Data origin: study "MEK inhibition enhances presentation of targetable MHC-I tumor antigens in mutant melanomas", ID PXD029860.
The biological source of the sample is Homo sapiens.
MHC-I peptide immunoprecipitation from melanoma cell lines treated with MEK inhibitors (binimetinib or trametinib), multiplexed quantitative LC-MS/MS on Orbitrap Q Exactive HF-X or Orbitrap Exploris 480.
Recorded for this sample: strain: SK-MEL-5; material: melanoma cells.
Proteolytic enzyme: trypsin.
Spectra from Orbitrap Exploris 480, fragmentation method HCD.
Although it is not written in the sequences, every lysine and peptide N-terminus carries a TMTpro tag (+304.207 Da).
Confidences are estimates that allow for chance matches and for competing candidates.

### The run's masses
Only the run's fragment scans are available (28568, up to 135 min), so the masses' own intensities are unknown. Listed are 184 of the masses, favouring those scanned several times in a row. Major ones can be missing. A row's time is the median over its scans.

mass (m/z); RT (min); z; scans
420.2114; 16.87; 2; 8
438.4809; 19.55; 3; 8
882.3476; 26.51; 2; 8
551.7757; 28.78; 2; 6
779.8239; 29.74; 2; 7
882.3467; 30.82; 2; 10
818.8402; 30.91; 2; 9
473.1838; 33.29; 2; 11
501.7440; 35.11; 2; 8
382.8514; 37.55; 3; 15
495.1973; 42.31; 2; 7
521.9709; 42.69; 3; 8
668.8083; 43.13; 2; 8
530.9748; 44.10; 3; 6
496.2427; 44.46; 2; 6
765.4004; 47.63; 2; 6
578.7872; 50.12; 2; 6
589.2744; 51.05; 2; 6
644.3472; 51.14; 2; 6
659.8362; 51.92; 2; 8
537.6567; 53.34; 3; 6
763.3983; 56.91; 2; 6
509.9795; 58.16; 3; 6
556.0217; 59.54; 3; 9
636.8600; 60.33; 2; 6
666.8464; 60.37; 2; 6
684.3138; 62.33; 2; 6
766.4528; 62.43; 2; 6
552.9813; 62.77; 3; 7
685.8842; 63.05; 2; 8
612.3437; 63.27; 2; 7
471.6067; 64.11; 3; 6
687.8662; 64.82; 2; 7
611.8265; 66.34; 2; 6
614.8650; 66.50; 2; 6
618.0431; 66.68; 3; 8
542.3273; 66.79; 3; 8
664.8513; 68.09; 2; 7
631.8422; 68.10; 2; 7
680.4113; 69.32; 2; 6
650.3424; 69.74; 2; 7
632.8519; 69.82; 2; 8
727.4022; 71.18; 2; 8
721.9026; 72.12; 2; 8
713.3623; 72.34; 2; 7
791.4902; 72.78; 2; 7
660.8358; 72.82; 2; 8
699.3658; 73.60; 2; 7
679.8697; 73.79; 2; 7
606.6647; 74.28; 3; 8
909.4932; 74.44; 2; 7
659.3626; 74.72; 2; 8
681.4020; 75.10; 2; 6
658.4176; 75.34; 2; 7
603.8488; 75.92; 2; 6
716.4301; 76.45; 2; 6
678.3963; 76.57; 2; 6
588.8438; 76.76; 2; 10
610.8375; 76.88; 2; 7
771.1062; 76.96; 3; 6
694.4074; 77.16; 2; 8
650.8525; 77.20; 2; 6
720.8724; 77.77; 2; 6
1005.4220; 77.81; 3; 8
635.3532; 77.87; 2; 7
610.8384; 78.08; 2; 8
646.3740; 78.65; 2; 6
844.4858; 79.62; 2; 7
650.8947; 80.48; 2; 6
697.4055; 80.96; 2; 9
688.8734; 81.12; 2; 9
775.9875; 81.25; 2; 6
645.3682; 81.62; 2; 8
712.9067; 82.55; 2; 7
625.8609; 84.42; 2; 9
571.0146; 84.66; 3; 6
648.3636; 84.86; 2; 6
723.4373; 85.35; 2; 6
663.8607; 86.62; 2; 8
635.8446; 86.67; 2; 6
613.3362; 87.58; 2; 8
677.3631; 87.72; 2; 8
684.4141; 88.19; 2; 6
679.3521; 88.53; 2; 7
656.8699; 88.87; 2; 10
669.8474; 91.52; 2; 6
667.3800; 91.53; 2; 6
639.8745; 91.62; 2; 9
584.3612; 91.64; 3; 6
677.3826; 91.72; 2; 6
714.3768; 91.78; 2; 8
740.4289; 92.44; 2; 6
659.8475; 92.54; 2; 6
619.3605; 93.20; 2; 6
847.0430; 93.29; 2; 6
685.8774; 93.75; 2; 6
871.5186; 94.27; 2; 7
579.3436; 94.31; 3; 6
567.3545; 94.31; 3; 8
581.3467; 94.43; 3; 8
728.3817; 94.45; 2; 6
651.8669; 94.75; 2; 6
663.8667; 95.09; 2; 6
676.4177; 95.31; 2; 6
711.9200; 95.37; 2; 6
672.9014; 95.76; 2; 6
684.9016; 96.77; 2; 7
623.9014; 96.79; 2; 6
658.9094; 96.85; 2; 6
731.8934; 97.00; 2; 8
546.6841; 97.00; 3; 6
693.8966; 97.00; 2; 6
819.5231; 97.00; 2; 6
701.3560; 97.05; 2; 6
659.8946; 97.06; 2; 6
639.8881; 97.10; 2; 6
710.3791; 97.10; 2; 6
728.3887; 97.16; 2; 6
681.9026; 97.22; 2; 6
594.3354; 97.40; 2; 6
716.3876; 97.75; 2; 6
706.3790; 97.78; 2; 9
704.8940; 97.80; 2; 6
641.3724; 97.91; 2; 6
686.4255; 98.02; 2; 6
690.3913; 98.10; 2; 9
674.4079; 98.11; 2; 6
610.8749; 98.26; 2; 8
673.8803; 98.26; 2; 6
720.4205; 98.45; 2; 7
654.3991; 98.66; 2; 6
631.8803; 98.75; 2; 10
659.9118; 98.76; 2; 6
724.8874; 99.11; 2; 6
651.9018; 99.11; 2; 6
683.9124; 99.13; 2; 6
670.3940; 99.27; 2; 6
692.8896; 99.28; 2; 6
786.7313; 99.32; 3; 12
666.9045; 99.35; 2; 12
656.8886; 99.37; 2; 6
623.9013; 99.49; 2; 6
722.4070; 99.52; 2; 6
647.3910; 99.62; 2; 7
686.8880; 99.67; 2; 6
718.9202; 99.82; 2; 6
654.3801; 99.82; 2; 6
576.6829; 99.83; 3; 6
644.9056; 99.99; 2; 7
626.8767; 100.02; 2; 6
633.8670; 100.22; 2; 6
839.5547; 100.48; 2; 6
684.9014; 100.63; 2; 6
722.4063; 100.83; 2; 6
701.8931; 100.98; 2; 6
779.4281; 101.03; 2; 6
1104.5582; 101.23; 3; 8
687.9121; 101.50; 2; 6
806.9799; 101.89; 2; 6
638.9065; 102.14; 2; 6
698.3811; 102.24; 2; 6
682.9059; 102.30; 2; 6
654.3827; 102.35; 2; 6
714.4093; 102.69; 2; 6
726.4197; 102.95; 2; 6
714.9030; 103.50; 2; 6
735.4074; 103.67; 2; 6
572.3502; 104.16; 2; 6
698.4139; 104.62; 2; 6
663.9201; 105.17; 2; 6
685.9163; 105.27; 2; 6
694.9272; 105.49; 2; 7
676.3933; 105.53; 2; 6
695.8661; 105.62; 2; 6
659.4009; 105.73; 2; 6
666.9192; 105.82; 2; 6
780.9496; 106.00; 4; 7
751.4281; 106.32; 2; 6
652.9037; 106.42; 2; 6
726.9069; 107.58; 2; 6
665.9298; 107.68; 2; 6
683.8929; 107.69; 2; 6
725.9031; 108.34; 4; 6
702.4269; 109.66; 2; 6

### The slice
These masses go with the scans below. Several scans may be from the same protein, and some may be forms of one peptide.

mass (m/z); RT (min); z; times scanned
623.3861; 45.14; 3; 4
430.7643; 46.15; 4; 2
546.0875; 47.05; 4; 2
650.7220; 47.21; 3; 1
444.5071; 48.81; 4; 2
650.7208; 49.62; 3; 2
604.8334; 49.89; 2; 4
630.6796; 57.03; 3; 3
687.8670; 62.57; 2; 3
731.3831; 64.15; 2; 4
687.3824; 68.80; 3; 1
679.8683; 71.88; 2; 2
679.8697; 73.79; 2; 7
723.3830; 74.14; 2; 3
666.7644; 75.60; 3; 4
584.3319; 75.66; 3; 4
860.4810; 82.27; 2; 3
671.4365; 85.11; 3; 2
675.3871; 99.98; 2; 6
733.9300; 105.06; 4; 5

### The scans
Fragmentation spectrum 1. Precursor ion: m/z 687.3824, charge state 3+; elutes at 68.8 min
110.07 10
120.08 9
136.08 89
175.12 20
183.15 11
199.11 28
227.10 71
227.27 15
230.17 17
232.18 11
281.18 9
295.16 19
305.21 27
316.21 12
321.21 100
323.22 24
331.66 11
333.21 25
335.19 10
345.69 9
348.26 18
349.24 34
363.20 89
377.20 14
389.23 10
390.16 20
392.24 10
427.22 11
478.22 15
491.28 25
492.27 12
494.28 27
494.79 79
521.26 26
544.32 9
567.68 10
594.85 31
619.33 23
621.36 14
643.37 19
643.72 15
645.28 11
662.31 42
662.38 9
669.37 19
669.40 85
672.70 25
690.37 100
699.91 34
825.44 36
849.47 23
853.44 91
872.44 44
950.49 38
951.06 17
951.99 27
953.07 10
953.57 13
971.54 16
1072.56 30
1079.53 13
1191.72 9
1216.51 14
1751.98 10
Plausible peptides:
1) IGRIEDVTPIPSDSTR | 99%
Source protein: Small ribosomal subunit protein uS11 (RPS14, P62263)
Fragment annotation: 175.12 [y1], 305.21 [tag ion], 316.21 [b3(2+)], 331.66 [y6(2+)], 363.20 [y3], 478.22 [y4], 494.79 [b6(2+)], 544.32 [b7(2+)], 594.85 [b8(2+)], 643.37 [b9(2+)], 645.28 [y6-NH3], 662.31 [y6], 699.91 [b10(2+)], 849.47 [b13(2+)], 872.44 [y8], 971.54 [b6-NH3], 1072.56 [y10]

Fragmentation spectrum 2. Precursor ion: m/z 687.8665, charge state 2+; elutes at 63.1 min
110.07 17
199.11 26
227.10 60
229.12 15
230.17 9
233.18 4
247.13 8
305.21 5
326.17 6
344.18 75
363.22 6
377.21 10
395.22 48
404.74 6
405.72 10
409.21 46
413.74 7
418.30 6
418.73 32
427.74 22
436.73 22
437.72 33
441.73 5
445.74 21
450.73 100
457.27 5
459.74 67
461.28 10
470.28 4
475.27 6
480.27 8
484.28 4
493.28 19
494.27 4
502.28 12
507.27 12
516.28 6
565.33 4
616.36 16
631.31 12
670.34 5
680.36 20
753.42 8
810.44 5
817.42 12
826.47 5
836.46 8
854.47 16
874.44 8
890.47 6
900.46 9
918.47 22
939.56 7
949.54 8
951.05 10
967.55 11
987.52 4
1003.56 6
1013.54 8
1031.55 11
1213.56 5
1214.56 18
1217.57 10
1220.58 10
Plausible peptides:
1) LM[Oxidation]DHTIPEV | 99%
Source protein: Syntenin-1 (SDCBP, O00560)
Fragment annotation: 110.07 [imm(H)], 199.11 [internal-PE-CO], 227.10 [internal-PE], 229.12 [y2-H2O], 247.13 [y2], 305.21 [tag ion], 326.17 [y3-H2O], 344.18 [y3], 409.21 [b4(2+)], 418.30 [b1], 450.73 [b5-H2O(2+)], 457.27 [y4], 459.74 [b5(2+)], 507.27 [b6-H2O(2+)], 516.28 [b6(2+)], 565.33 [b2], 616.36 [b3-CH4SO], 680.36 [b3], 753.42 [b4-CH4SO], 817.42 [b4], 854.47 [b5-CH4SO], 890.47 [a5], 900.46 [b5-H2O], 918.47 [b5], 967.55 [b6-CH4SO], 1003.56 [a6], 1013.54 [b6-H2O], 1031.55 [b6]

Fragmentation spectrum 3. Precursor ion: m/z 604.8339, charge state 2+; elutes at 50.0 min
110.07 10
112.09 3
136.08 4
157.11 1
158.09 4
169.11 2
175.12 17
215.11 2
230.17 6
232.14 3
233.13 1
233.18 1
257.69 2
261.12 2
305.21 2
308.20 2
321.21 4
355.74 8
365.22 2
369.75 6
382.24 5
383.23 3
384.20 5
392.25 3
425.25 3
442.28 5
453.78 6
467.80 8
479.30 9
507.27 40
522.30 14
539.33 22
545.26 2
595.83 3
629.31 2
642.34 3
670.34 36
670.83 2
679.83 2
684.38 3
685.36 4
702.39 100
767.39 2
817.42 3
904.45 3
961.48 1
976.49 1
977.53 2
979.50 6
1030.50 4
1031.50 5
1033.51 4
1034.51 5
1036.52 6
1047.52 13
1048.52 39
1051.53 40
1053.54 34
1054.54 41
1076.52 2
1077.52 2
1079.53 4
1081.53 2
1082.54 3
Plausible peptides:
1) SDYPPLGR | 99%
Source protein: Elongation factor 1-alpha 1 (EEF1A1, P68104) (or a close relative)
Fragment annotation: 112.09 [imm(R-NH3)], 136.08 [imm(Y)], 157.11 [y1-H2O], 158.09 [y1-NH3], 175.12 [y1], 215.11 [y2-NH3], 232.14 [y2], 233.13 [internal-YP-CO], 261.12 [internal-YP], 305.21 [tag ion], 308.20 [internal-PPL], 365.22 [internal-PPLG], 392.25 [b1], 425.25 [y4-NH3], 442.28 [y4], 507.27 [b2], 522.30 [y5-NH3], 539.33 [y5], 595.83 [precursor-H2O(2+)], 642.34 [a3], 670.34 [b3], 685.36 [y6-NH3], 702.39 [y6], 767.39 [b4], 817.42 [y7], 977.53 [b6]

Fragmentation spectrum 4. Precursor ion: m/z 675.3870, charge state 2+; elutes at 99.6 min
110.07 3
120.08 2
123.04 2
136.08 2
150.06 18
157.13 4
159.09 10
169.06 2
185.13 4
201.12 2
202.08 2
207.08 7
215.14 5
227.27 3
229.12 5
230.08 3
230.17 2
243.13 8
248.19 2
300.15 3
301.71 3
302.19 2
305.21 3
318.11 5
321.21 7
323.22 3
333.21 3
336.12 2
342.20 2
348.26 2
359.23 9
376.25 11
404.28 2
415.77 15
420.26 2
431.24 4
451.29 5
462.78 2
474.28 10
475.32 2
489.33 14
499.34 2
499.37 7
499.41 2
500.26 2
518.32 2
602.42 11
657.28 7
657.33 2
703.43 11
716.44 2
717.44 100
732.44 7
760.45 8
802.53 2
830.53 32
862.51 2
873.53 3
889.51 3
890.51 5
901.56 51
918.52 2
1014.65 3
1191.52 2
Plausible peptides:
1) ALLDLALEGM | 99%
Source protein: Ceramide glucosyltransferase (UGCG, Q16739)
Fragment annotation: 150.06 [y1], 157.13 [internal-LA-CO], 185.13 [internal-LA], 201.12 [internal-LD-CO], 207.08 [y2], 215.14 [internal-LE-CO], 229.12 [internal-LD], 243.13 [internal-LE], 300.15 [internal-DLA], 305.21 [tag ion], 318.11 [y3-H2O], 336.12 [y3], 342.20 [internal-LLD], 348.26 [a1], 376.25 [b1], 489.33 [b2], 602.42 [b3], 717.44 [b4], 802.53 [a5], 830.53 [b5], 901.56 [b6], 1014.65 [b7]

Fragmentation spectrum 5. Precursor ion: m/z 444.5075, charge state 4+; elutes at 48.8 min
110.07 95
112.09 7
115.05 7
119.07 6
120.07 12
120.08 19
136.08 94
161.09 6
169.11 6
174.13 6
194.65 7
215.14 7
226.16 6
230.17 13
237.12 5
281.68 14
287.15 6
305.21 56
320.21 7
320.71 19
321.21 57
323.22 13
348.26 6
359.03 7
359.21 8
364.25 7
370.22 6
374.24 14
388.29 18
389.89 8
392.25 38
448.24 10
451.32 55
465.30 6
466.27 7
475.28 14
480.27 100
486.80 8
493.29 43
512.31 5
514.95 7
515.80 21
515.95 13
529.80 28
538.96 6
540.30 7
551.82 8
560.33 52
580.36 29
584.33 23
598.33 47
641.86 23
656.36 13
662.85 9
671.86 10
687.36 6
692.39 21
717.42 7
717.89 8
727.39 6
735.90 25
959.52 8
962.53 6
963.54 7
Plausible peptides:
1) STYFRVHEK | 99%
Source protein: Zinc finger protein 627 (ZNF627, Q7L945)
Fragment annotation: 110.07 [imm(H)], 112.09 [imm(R-NH3)], 120.08 [imm(F)], 136.08 [imm(Y)], 226.16 [y1(2+)], 281.68 [y2-H2O(2+)], 305.21 [tag ion], 359.21 [y3(2+)], 364.25 [a1], 392.25 [b1], 451.32 [y1], 465.30 [a2], 475.28 [b2-H2O], 480.27 [b5(2+)], 486.80 [y5(2+)], 493.29 [b2], 529.80 [b6(2+)], 540.30 [internal-FRVH], 551.82 [y6-NH3(2+)], 560.33 [y6(2+)], 580.36 [y2], 598.33 [b7(2+)], 641.86 [y7(2+)], 656.36 [b3], 662.85 [b8(2+)], 692.39 [y8(2+)], 717.42 [y3], 959.52 [b5]

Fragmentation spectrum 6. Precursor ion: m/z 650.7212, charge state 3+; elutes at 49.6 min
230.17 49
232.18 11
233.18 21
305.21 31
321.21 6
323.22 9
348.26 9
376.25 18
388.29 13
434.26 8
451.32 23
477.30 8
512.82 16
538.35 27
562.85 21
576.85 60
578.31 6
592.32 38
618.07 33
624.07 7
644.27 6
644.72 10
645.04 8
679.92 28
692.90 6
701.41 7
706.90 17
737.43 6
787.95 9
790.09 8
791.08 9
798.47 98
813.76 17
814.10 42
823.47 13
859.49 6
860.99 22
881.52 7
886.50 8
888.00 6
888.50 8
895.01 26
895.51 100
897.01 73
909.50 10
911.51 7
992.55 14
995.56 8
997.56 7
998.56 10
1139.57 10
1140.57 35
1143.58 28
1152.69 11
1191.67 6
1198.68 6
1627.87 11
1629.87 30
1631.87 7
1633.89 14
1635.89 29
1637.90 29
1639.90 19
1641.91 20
Plausible peptides:
1) ATDKQPYSK | 99%
Source protein: Ceramide glucosyltransferase (UGCG, Q16739)
Fragment annotation: 305.21 [tag ion], 348.26 [a1], 376.25 [b1], 451.32 [y1], 477.30 [b2], 512.82 [b4(2+)], 538.35 [y2], 576.85 [b5(2+)], 592.32 [b3], 644.72 [precursor-H2O(3+)], 645.04 [precursor-NH3(3+)], 679.92 [y6(2+)], 701.41 [y3], 706.90 [b7(2+)], 737.43 [y7(2+)], 787.95 [y8(2+)], 798.47 [y4], 909.50 [y5-NH3], 1152.69 [b5]

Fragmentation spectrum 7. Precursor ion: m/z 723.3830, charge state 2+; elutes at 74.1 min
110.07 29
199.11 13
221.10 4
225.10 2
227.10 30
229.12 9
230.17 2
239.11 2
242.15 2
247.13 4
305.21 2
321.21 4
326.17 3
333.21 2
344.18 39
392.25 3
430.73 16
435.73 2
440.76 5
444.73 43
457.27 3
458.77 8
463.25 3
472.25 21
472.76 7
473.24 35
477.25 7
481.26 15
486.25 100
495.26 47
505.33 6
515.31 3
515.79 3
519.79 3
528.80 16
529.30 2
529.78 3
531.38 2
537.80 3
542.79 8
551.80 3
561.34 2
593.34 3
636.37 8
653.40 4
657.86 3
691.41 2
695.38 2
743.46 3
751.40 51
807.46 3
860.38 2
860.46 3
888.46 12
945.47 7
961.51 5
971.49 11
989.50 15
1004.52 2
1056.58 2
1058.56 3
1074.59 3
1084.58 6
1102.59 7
Against scan 2, the neutral mass is about 71.03 Da heavier. The peaks in common include scan 2's y2, y3 and y4. Moved by the same mass, divided by the ion's charge: scan 2's b2 to 636.37 (b3 here), b3 to 751.40 (b4 here), b4 to 888.46 (b5 here), b4(2+) to 444.73 (b5(2+) here), b5 to 989.50 (b6 here).
Plausible peptides:
1) SLMDHTIPEV | 99%
Source protein: Syntenin-1 (SDCBP, O00560)
Fragment annotation: 110.07 [imm(H)], 199.11 [internal-PE-CO], 221.10 [internal-HT-H2O], 227.10 [internal-PE], 229.12 [y2-H2O], 239.11 [internal-HT], 247.13 [y2], 305.21 [tag ion], 326.17 [y3-H2O], 344.18 [y3], 392.25 [b1], 435.73 [b5-H2O(2+)], 444.73 [b5(2+)], 457.27 [y4], 486.25 [b6-H2O(2+)], 495.26 [b6(2+)], 505.33 [b2], 542.79 [b7-H2O(2+)], 551.80 [b7(2+)], 636.37 [b3], 751.40 [b4], 860.46 [a5], 888.46 [b5], 961.51 [a6], 971.49 [b6-H2O], 989.50 [b6], 1074.59 [a7], 1084.58 [b7-H2O], 1102.59 [b7]

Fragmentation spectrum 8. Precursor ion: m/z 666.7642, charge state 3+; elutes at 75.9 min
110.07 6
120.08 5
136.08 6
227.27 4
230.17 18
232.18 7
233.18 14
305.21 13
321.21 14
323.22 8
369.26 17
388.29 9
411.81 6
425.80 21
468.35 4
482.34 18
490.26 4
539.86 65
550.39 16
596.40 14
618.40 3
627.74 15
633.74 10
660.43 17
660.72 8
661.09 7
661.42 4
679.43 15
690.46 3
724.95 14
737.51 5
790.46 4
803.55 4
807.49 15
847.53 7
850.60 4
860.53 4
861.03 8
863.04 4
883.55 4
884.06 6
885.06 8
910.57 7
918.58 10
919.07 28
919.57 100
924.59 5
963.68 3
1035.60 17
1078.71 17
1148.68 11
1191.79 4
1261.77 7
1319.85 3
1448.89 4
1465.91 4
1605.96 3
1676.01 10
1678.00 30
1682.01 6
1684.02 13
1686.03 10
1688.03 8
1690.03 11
Plausible peptides:
1) KIVLEQEVK | 25%
2) KILVEQEVK | 25%
3) KIVELQEVK | 20%
The peaks leave doubt about the order of one residue pair.
Source protein: Coiled-coil domain-containing protein 146 (CCDC146, Q8IYE0), if the peptide is right
Fragment annotation (first sequence): 305.21 [tag ion], 369.26 [b1(2+)], 425.80 [b2(2+)], 550.39 [y2], 596.40 [b5(2+)], 660.43 [b6(2+)], 661.42 [y3-H2O], 679.43 [y3], 724.95 [b7(2+)], 737.51 [b1], 790.46 [y4-NH3], 807.49 [y4], 850.60 [b2], 1148.68 [y7], 1191.79 [b5], 1261.77 [y8], 1319.85 [b6], 1448.89 [b7]

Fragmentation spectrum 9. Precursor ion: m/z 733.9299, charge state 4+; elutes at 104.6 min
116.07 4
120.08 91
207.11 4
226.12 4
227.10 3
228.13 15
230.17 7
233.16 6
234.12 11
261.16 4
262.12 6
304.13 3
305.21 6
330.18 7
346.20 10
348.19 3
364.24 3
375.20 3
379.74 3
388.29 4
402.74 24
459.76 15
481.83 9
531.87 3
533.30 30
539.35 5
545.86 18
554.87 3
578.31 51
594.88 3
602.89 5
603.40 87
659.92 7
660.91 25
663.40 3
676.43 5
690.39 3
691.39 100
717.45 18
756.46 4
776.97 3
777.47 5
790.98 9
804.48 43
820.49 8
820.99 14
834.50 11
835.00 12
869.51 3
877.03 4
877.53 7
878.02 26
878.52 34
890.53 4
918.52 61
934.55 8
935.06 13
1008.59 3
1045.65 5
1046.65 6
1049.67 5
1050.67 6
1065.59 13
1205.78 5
Plausible peptides:
1) SELGLNFYQQVKLVNFIRR | 85%
Source protein: Zinc finger protein 277 (ZNF277, Q9NRM2)
Fragment annotation: 120.08 [imm(F)], 305.21 [tag ion], 375.20 [internal-LNF], 402.74 [y6(2+)], 663.40 [a4], 691.39 [b4], 804.48 [b5], 890.53 [a6], 918.52 [b6], 934.55 [y12(2+)], 935.06 [y12(2+) isotope], 1065.59 [b7]

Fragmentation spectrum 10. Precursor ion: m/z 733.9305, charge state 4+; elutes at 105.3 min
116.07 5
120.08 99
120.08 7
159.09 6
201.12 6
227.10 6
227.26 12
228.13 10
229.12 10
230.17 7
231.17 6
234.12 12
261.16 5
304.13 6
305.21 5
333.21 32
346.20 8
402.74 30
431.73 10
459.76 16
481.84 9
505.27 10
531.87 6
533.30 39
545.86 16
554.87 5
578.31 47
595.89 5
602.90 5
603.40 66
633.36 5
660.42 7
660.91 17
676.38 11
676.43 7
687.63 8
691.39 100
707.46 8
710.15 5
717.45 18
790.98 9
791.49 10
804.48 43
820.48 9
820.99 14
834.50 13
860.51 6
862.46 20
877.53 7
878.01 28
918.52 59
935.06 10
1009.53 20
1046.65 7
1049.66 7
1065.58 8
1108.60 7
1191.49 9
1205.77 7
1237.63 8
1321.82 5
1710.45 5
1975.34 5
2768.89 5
Same precursor as scan 9. Shared peaks include scan 9's b4, b5, b6, b7 and y6(2+).
Plausible peptides:
1) SELGLNFYQQVKLVNFIRR | 85%
Source protein: Zinc finger protein 277 (ZNF277, Q9NRM2)
Fragment annotation: 120.08 [imm(F)], 305.21 [tag ion], 402.74 [y6(2+)], 691.39 [b4], 804.48 [b5], 918.52 [b6], 1065.58 [b7]

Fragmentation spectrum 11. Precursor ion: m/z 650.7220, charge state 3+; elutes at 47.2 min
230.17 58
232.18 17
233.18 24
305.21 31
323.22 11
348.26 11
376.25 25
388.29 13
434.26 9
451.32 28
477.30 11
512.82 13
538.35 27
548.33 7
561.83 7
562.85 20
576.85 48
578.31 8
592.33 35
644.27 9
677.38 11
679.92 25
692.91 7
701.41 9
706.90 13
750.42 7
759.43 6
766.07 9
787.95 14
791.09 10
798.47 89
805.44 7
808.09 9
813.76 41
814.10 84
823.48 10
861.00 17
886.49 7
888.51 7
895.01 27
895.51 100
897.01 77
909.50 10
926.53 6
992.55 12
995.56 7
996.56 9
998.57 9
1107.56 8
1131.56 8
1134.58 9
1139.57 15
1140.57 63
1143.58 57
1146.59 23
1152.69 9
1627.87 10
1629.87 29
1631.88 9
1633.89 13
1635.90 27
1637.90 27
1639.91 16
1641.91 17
Same precursor as scan 6, but 2 min earlier. The peaks in common include scan 6's b5(2+), b7(2+), y1, y2, y3, y4, y6(2+) and y8(2+).
Plausible peptides:
1) ATDKQPYSK | 99%
Source protein: Ceramide glucosyltransferase (UGCG, Q16739)
Fragment annotation: 305.21 [tag ion], 348.26 [a1], 376.25 [b1], 451.32 [y1], 477.30 [b2], 512.82 [b4(2+)], 538.35 [y2], 576.85 [b5(2+)], 592.33 [b3], 679.92 [y6(2+)], 701.41 [y3], 706.90 [b7(2+)], 750.42 [b8(2+)], 787.95 [y8(2+)], 798.47 [y4], 909.50 [y5-NH3], 926.53 [y5], 1152.69 [b5]

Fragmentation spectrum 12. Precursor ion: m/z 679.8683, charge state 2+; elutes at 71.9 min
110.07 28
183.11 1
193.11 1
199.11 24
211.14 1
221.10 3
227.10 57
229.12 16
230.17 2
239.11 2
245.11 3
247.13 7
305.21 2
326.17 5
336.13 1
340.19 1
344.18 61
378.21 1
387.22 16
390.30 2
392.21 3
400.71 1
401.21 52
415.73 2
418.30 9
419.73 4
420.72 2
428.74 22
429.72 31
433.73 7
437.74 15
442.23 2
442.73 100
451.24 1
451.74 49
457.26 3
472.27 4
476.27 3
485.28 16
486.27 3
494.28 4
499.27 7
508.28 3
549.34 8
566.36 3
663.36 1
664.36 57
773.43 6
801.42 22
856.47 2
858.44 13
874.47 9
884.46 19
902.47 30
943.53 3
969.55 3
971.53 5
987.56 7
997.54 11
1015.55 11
Compared with scan 2, the neutral mass is about 16.00 Da lighter. Shared peaks include scan 2's b1, y2, y3 and y4. Moved by the same mass, divided by the ion's charge: scan 2's b2 to 549.34, b3 to 664.36, b4 to 801.42, b4(2+) to 401.21, b5 to 902.47.
Plausible peptides:
1) LMDHTIPEV | 99%
Source protein: Syntenin-1 (SDCBP, O00560)
Fragment annotation: 110.07 [imm(H)], 199.11 [internal-PE-CO], 211.14 [internal-IP], 221.10 [internal-HT-H2O], 227.10 [internal-PE], 229.12 [y2-H2O], 239.11 [internal-HT], 247.13 [y2], 305.21 [tag ion], 326.17 [y3-H2O], 340.19 [internal-IPE], 344.18 [y3], 390.30 [a1], 392.21 [b4-H2O(2+)], 401.21 [b4(2+)], 418.30 [b1], 442.73 [b5-H2O(2+)], 451.74 [b5(2+)], 457.26 [y4], 499.27 [b6-H2O(2+)], 508.28 [b6(2+)], 549.34 [b2], 664.36 [b3], 773.43 [a4], 801.42 [b4], 874.47 [a5], 884.46 [b5-H2O], 902.47 [b5], 987.56 [a6], 997.54 [b6-H2O], 1015.55 [b6]

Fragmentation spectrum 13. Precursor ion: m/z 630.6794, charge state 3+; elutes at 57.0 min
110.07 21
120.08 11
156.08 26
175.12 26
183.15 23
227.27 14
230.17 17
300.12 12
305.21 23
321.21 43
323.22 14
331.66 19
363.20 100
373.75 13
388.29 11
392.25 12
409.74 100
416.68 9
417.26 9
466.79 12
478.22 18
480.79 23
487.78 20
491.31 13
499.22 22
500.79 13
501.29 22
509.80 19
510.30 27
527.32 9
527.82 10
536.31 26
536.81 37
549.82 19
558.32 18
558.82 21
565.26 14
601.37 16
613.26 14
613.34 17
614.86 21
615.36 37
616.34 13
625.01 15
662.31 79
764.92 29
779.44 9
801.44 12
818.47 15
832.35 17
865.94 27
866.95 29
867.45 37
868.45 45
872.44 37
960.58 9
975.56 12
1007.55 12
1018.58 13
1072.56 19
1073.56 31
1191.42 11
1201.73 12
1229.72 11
Against scan 1, this peptide measures about 170.11 Da lighter. The peaks in common include that scan's y1, y3, y4, y6, y6(2+), y8 and y10. Moved by the same mass, divided by the ion's charge: scan 1's b6(2+) to 409.74 (b4(2+) here), b8(2+) to 509.80 (b6(2+) here), b9(2+) to 558.32 (b7(2+) here), b10(2+) to 614.86 (b8(2+) here).
Plausible peptides:
1) RIEDVTPIPSDSTR | 99%
Source protein: Small ribosomal subunit protein uS11 (RPS14, P62263)
Fragment annotation: 175.12 [y1], 300.12 [internal-PSD], 305.21 [tag ion], 331.66 [y6(2+)], 363.20 [y3], 409.74 [b4(2+)], 478.22 [y4], 500.79 [b6-H2O(2+)], 509.80 [b6(2+)], 558.32 [b7(2+)], 558.82 [b7(2+) isotope], 565.26 [y5], 614.86 [b8(2+)], 625.01 [precursor-NH3(3+)], 662.31 [y6], 801.44 [b4-NH3], 818.47 [b4], 872.44 [y8], 1018.58 [b6], 1072.56 [y10]

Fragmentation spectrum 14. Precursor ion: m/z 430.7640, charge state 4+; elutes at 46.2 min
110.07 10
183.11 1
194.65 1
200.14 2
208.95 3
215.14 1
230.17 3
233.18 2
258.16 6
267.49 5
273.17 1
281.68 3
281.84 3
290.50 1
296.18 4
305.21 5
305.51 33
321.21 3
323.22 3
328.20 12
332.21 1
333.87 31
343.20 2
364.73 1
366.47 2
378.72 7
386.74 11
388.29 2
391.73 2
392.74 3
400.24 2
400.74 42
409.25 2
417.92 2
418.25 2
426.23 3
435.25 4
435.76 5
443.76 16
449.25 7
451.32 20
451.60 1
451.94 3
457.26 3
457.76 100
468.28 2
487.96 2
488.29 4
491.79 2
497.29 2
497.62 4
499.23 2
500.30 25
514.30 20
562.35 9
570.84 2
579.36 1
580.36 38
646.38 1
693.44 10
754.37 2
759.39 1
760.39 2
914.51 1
Plausible peptides:
1) RTTHNIIEK | 98%
Source protein: Sterol regulatory element-binding protein 2 (SREBF2, Q12772)
Fragment annotation: 110.07 [imm(H)], 267.49 [b4(3+)], 273.17 [b2-NH3(2+)], 281.68 [y2-H2O(2+)], 305.21 [tag ion], 305.51 [b5(3+)], 332.21 [b3(2+)], 343.20 [b6(3+)], 391.73 [b4-H2O(2+)], 400.74 [b4(2+)], 449.25 [b5-NH3(2+)], 451.32 [y1], 457.76 [b5(2+)], 514.30 [b6(2+)], 562.35 [y2-H2O], 570.84 [b7(2+)], 580.36 [y2], 646.38 [b3-NH3], 693.44 [y3], 914.51 [b5]

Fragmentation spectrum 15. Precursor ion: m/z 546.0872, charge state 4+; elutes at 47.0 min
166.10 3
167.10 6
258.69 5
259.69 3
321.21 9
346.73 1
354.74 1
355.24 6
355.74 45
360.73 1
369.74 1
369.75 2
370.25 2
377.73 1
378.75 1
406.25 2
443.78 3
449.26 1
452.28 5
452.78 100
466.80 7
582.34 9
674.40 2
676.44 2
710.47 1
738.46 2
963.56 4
Plausible peptides:
1) RSAPGGGSKVPQK | 60%
Source protein: Nucleophosmin (NPM1, P06748), if the peptide is right
Fragment annotation: 676.44 [y3]

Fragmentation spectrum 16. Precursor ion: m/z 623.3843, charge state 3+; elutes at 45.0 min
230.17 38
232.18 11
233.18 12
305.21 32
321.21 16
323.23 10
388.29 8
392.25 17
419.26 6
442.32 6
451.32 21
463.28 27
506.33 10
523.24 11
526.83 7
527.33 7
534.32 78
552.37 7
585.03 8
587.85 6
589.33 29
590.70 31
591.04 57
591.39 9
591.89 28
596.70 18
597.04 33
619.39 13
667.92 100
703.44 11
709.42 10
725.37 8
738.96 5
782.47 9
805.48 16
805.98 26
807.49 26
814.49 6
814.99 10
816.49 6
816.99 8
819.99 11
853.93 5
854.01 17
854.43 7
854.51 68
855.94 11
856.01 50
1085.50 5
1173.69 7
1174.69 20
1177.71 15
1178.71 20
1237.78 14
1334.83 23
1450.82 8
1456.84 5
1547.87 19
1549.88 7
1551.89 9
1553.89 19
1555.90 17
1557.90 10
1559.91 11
Plausible peptides:
1) SAAPPQEKK | 99%
Source protein: Calpastatin (CAST, P20810)
Fragment annotation: 305.21 [tag ion], 392.25 [b1], 442.32 [y2(2+)], 451.32 [y1], 463.28 [b2], 506.33 [a3], 534.32 [b3], 619.39 [y5(2+)], 667.92 [y6(2+)], 703.44 [y7(2+)], 709.42 [b8(2+)], 738.96 [y8(2+)], 1237.78 [y5], 1334.83 [y6]

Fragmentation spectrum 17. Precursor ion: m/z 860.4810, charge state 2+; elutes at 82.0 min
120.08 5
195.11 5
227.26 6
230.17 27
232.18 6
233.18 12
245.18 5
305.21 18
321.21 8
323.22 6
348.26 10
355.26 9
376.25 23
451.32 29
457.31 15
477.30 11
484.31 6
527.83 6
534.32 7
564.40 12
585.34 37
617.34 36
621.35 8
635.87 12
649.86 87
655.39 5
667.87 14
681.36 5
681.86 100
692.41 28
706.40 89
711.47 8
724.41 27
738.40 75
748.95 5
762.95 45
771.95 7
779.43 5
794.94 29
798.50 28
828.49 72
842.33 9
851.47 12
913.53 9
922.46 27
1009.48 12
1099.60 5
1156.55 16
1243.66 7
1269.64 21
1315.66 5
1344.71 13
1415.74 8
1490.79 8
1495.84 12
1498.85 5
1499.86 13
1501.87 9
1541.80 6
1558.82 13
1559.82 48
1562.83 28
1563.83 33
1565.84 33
Plausible peptides: unassigned

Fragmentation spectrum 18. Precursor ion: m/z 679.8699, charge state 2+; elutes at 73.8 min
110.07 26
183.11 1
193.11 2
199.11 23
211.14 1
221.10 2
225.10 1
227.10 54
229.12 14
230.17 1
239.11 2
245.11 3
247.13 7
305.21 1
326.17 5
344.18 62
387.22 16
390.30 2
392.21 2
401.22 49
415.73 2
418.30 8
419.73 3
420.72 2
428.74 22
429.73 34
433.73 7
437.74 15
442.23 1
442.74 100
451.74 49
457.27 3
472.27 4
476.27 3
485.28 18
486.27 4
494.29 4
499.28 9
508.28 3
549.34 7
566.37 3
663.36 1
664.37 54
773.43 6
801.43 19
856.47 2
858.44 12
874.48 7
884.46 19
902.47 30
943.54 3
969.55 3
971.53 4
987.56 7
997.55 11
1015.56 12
Same precursor as scan 12, but 2 min later. The peaks in common include that scan's b4(2+), b5, b5(2+), b6, b6(2+), y2, y3 and y4.
Plausible peptides:
1) LMDHTIPEV | 99%
Source protein: Syntenin-1 (SDCBP, O00560)
Fragment annotation: 110.07 [imm(H)], 199.11 [internal-PE-CO], 211.14 [internal-IP], 221.10 [internal-HT-H2O], 227.10 [internal-PE], 229.12 [y2-H2O], 239.11 [internal-HT], 247.13 [y2], 305.21 [tag ion], 326.17 [y3-H2O], 344.18 [y3], 390.30 [a1], 392.21 [b4-H2O(2+)], 401.22 [b4(2+)], 418.30 [b1], 442.74 [b5-H2O(2+)], 451.74 [b5(2+)], 457.27 [y4], 499.28 [b6-H2O(2+)], 508.28 [b6(2+)], 549.34 [b2], 664.37 [b3], 773.43 [a4], 801.43 [b4], 874.48 [a5], 884.46 [b5-H2O], 902.47 [b5], 987.56 [a6], 997.55 [b6-H2O], 1015.56 [b6]

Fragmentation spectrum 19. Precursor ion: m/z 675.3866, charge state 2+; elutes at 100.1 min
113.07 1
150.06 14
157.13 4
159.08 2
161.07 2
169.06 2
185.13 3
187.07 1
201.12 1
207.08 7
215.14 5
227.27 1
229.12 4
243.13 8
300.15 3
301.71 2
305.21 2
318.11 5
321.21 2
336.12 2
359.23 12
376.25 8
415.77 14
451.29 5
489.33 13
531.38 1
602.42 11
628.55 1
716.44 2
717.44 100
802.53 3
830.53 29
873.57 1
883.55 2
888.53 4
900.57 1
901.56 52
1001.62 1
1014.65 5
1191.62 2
Same precursor as scan 4 and at about the same time. Shared peaks include scan 4's b3, b4, b5, b6, b7, y1, y2 and y3.
Plausible peptides:
1) ALLDLALEGM | 99%
Source protein: Ceramide glucosyltransferase (UGCG, Q16739)
Fragment annotation: 150.06 [y1], 157.13 [internal-LA-CO], 159.08 [internal-EG-CO], 169.06 [internal-EG-H2O], 185.13 [internal-LA], 187.07 [internal-EG], 201.12 [internal-LD-CO], 207.08 [y2], 215.14 [internal-LE-CO], 229.12 [internal-LD], 243.13 [internal-LE], 300.15 [internal-DLA], 305.21 [tag ion], 318.11 [y3-H2O], 336.12 [y3], 376.25 [b1], 489.33 [b2], 602.42 [b3], 717.44 [b4], 802.53 [a5], 830.53 [b5], 873.57 [a6], 883.55 [b6-H2O], 901.56 [b6], 1014.65 [b7]

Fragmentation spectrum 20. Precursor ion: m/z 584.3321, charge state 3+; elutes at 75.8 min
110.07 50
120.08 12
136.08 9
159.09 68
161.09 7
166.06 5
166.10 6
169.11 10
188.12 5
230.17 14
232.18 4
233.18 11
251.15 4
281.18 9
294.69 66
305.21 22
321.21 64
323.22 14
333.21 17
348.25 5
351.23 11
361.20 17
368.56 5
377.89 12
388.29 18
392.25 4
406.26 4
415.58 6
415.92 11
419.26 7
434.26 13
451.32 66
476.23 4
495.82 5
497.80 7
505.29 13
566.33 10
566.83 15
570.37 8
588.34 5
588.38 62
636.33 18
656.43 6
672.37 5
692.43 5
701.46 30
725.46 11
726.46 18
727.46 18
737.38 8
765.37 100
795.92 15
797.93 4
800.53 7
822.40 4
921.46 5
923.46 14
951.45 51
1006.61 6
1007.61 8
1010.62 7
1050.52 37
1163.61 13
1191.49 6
Plausible peptides:
1) EAMEWVIHK | 99%
Source protein: PRELI domain containing protein 3B (PRELID3B, Q9Y3B1)
Fragment annotation: 110.07 [imm(H)], 159.09 [imm(W)], 251.15 [internal-IH], 294.69 [y2(2+)], 305.21 [tag ion], 351.23 [y3(2+)], 406.26 [a1], 434.26 [b1], 451.32 [y1], 505.29 [b2], 570.37 [y2-H2O], 588.38 [y2], 636.33 [b3], 701.46 [y3], 737.38 [a4], 765.37 [b4], 800.53 [y4], 923.46 [a5], 951.45 [b5], 1050.52 [b6], 1163.61 [b7]

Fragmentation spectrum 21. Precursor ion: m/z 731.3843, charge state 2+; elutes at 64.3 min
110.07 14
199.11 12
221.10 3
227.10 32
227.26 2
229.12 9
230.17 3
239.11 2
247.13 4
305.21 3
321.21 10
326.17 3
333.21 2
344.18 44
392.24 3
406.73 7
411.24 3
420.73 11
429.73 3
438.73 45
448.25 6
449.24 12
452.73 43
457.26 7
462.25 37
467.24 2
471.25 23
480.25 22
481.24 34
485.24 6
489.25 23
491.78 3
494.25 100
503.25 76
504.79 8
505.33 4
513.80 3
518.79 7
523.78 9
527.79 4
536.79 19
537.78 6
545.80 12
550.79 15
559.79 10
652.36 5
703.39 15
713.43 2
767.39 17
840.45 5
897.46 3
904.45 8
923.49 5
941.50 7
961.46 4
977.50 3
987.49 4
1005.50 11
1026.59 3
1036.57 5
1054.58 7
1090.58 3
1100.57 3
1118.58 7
Relative to scan 7, this peptide measures about 16.00 Da heavier. Recurring here: scan 7's b1, b2, y2, y3 and y4. Shifted by that mass, divided by the ion's charge: scan 7's b3 to 652.36, b4 to 767.39, b5 to 904.45, b5(2+) to 452.73, b6 to 1005.50.
Plausible peptides:
1) SLM[Oxidation]DHTIPEV | 99%
Source protein: Syntenin-1 (SDCBP, O00560)
Fragment annotation: 110.07 [imm(H)], 199.11 [internal-PE-CO], 221.10 [internal-HT-H2O], 227.10 [internal-PE], 229.12 [y2-H2O], 239.11 [internal-HT], 247.13 [y2], 305.21 [tag ion], 326.17 [y3-H2O], 344.18 [y3], 392.24 [b1], 452.73 [b5(2+)], 457.26 [y4], 494.25 [b6-H2O(2+)], 503.25 [b6(2+)], 505.33 [b2], 550.79 [b7-H2O(2+)], 559.79 [b7(2+)], 652.36 [b3], 703.39 [b4-CH4SO], 767.39 [b4], 840.45 [b5-CH4SO], 904.45 [b5], 941.50 [b6-CH4SO], 977.50 [a6], 987.49 [b6-H2O], 1005.50 [b6], 1054.58 [b7-CH4SO], 1090.58 [a7], 1100.57 [b7-H2O], 1118.58 [b7]

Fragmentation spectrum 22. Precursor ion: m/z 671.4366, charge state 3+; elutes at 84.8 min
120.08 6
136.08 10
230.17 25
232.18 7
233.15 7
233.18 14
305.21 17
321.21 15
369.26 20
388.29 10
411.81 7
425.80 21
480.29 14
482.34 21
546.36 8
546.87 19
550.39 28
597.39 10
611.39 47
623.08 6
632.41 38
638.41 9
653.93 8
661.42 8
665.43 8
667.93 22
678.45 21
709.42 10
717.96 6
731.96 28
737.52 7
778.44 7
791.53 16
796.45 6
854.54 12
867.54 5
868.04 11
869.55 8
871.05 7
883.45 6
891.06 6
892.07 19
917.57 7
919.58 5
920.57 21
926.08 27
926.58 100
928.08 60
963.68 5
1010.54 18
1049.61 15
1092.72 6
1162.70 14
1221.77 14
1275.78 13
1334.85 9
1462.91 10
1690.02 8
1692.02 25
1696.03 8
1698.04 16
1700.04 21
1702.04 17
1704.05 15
Plausible peptides:
1) KLLEELLNK | 99%
Source protein: Exocyst complex component 2 (EXOC2, Q96KP1)
Fragment annotation: 305.21 [tag ion], 369.26 [b1(2+)], 425.80 [b2(2+)], 482.34 [b3(2+)], 546.87 [b4(2+)], 611.39 [b5(2+)], 661.42 [y3-NH3], 665.43 [precursor-H2O(3+)], 667.93 [b6(2+)], 678.45 [y3], 737.52 [b1], 791.53 [y4], 920.57 [y5], 963.68 [b3], 1049.61 [y6], 1092.72 [b4], 1162.70 [y7], 1221.77 [b5], 1275.78 [y8], 1334.85 [b6]

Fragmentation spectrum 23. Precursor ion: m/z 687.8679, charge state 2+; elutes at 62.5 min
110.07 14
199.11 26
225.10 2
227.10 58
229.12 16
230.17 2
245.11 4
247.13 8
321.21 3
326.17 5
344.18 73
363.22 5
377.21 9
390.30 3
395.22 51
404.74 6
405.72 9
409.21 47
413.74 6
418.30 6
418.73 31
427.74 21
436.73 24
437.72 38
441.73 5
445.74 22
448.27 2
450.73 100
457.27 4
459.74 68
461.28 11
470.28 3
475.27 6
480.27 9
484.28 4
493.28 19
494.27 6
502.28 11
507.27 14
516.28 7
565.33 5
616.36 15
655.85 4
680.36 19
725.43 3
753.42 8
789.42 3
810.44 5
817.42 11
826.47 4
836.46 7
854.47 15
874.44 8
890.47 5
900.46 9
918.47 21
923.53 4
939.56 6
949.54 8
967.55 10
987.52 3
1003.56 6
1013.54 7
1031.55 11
Same precursor as scan 2. Shared peaks include scan 2's b4(2+), b5, b5(2+), b6, b6(2+), y2, y3 and y4.
Plausible peptides:
1) LM[Oxidation]DHTIPEV | 99%
Source protein: Syntenin-1 (SDCBP, O00560)
Fragment annotation: 110.07 [imm(H)], 199.11 [internal-PE-CO], 227.10 [internal-PE], 229.12 [y2-H2O], 247.13 [y2], 326.17 [y3-H2O], 344.18 [y3], 390.30 [a1], 409.21 [b4(2+)], 418.30 [b1], 450.73 [b5-H2O(2+)], 457.27 [y4], 459.74 [b5(2+)], 507.27 [b6-H2O(2+)], 516.28 [b6(2+)], 565.33 [b2], 616.36 [b3-CH4SO], 680.36 [b3], 753.42 [b4-CH4SO], 789.42 [a4], 817.42 [b4], 854.47 [b5-CH4SO], 890.47 [a5], 900.46 [b5-H2O], 918.47 [b5], 967.55 [b6-CH4SO], 1003.56 [a6], 1013.54 [b6-H2O], 1031.55 [b6]

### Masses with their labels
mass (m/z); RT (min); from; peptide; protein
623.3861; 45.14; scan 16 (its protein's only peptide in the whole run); SAAPPQEKK; CAST (rests on one peptide)
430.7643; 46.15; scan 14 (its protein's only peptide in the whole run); RTTHNIIEK; SREBF2 (rests on one peptide)
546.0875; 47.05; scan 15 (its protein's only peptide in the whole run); RSAPGGGSKVPQK (uncertain); NPM1, if the peptide is right (rests on one peptide)
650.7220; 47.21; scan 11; ATDKQPYSK; UGCG
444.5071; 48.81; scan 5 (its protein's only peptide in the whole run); STYFRVHEK; ZNF627 (rests on one peptide)
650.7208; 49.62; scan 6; ATDKQPYSK; UGCG
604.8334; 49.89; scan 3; SDYPPLGR; EEF1A1 (or a close relative)
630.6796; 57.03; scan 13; RIEDVTPIPSDSTR; RPS14
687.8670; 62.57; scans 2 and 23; LM[Oxidation]DHTIPEV; SDCBP
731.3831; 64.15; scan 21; SLM[Oxidation]DHTIPEV; SDCBP
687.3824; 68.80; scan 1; IGRIEDVTPIPSDSTR; RPS14
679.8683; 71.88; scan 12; LMDHTIPEV; SDCBP
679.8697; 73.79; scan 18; LMDHTIPEV; SDCBP
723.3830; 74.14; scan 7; SLMDHTIPEV; SDCBP
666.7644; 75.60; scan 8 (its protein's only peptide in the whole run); KIVLEQEVK (only a guess); CCDC146, if the peptide is right (rests on one peptide)
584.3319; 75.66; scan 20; EAMEWVIHK; PRELID3B
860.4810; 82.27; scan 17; no label; -
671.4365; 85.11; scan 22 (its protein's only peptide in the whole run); KLLEELLNK; EXOC2 (rests on one peptide)
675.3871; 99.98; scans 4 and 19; ALLDLALEGM; UGCG
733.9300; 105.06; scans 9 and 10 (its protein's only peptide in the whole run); SELGLNFYQQVKLVNFIRR; ZNF277 (rests on one peptide)

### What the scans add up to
- Scans 1 and 13: 2 peptides of Small ribosomal subunit protein uS11 (RPS14, P62263). These scans cover residues 126-141 of its 151 residues.
- Scans 2, 7, 12, 18, 21 and 23: 2 peptides of Syntenin-1 (SDCBP, O00560). These scans cover residues 289-298 of its 298 residues.
- Scans 4, 6, 11 and 19: 2 peptides of Ceramide glucosyltransferase (UGCG, Q16739). These scans cover residues 2-11 and 41-49 of its 394 residues.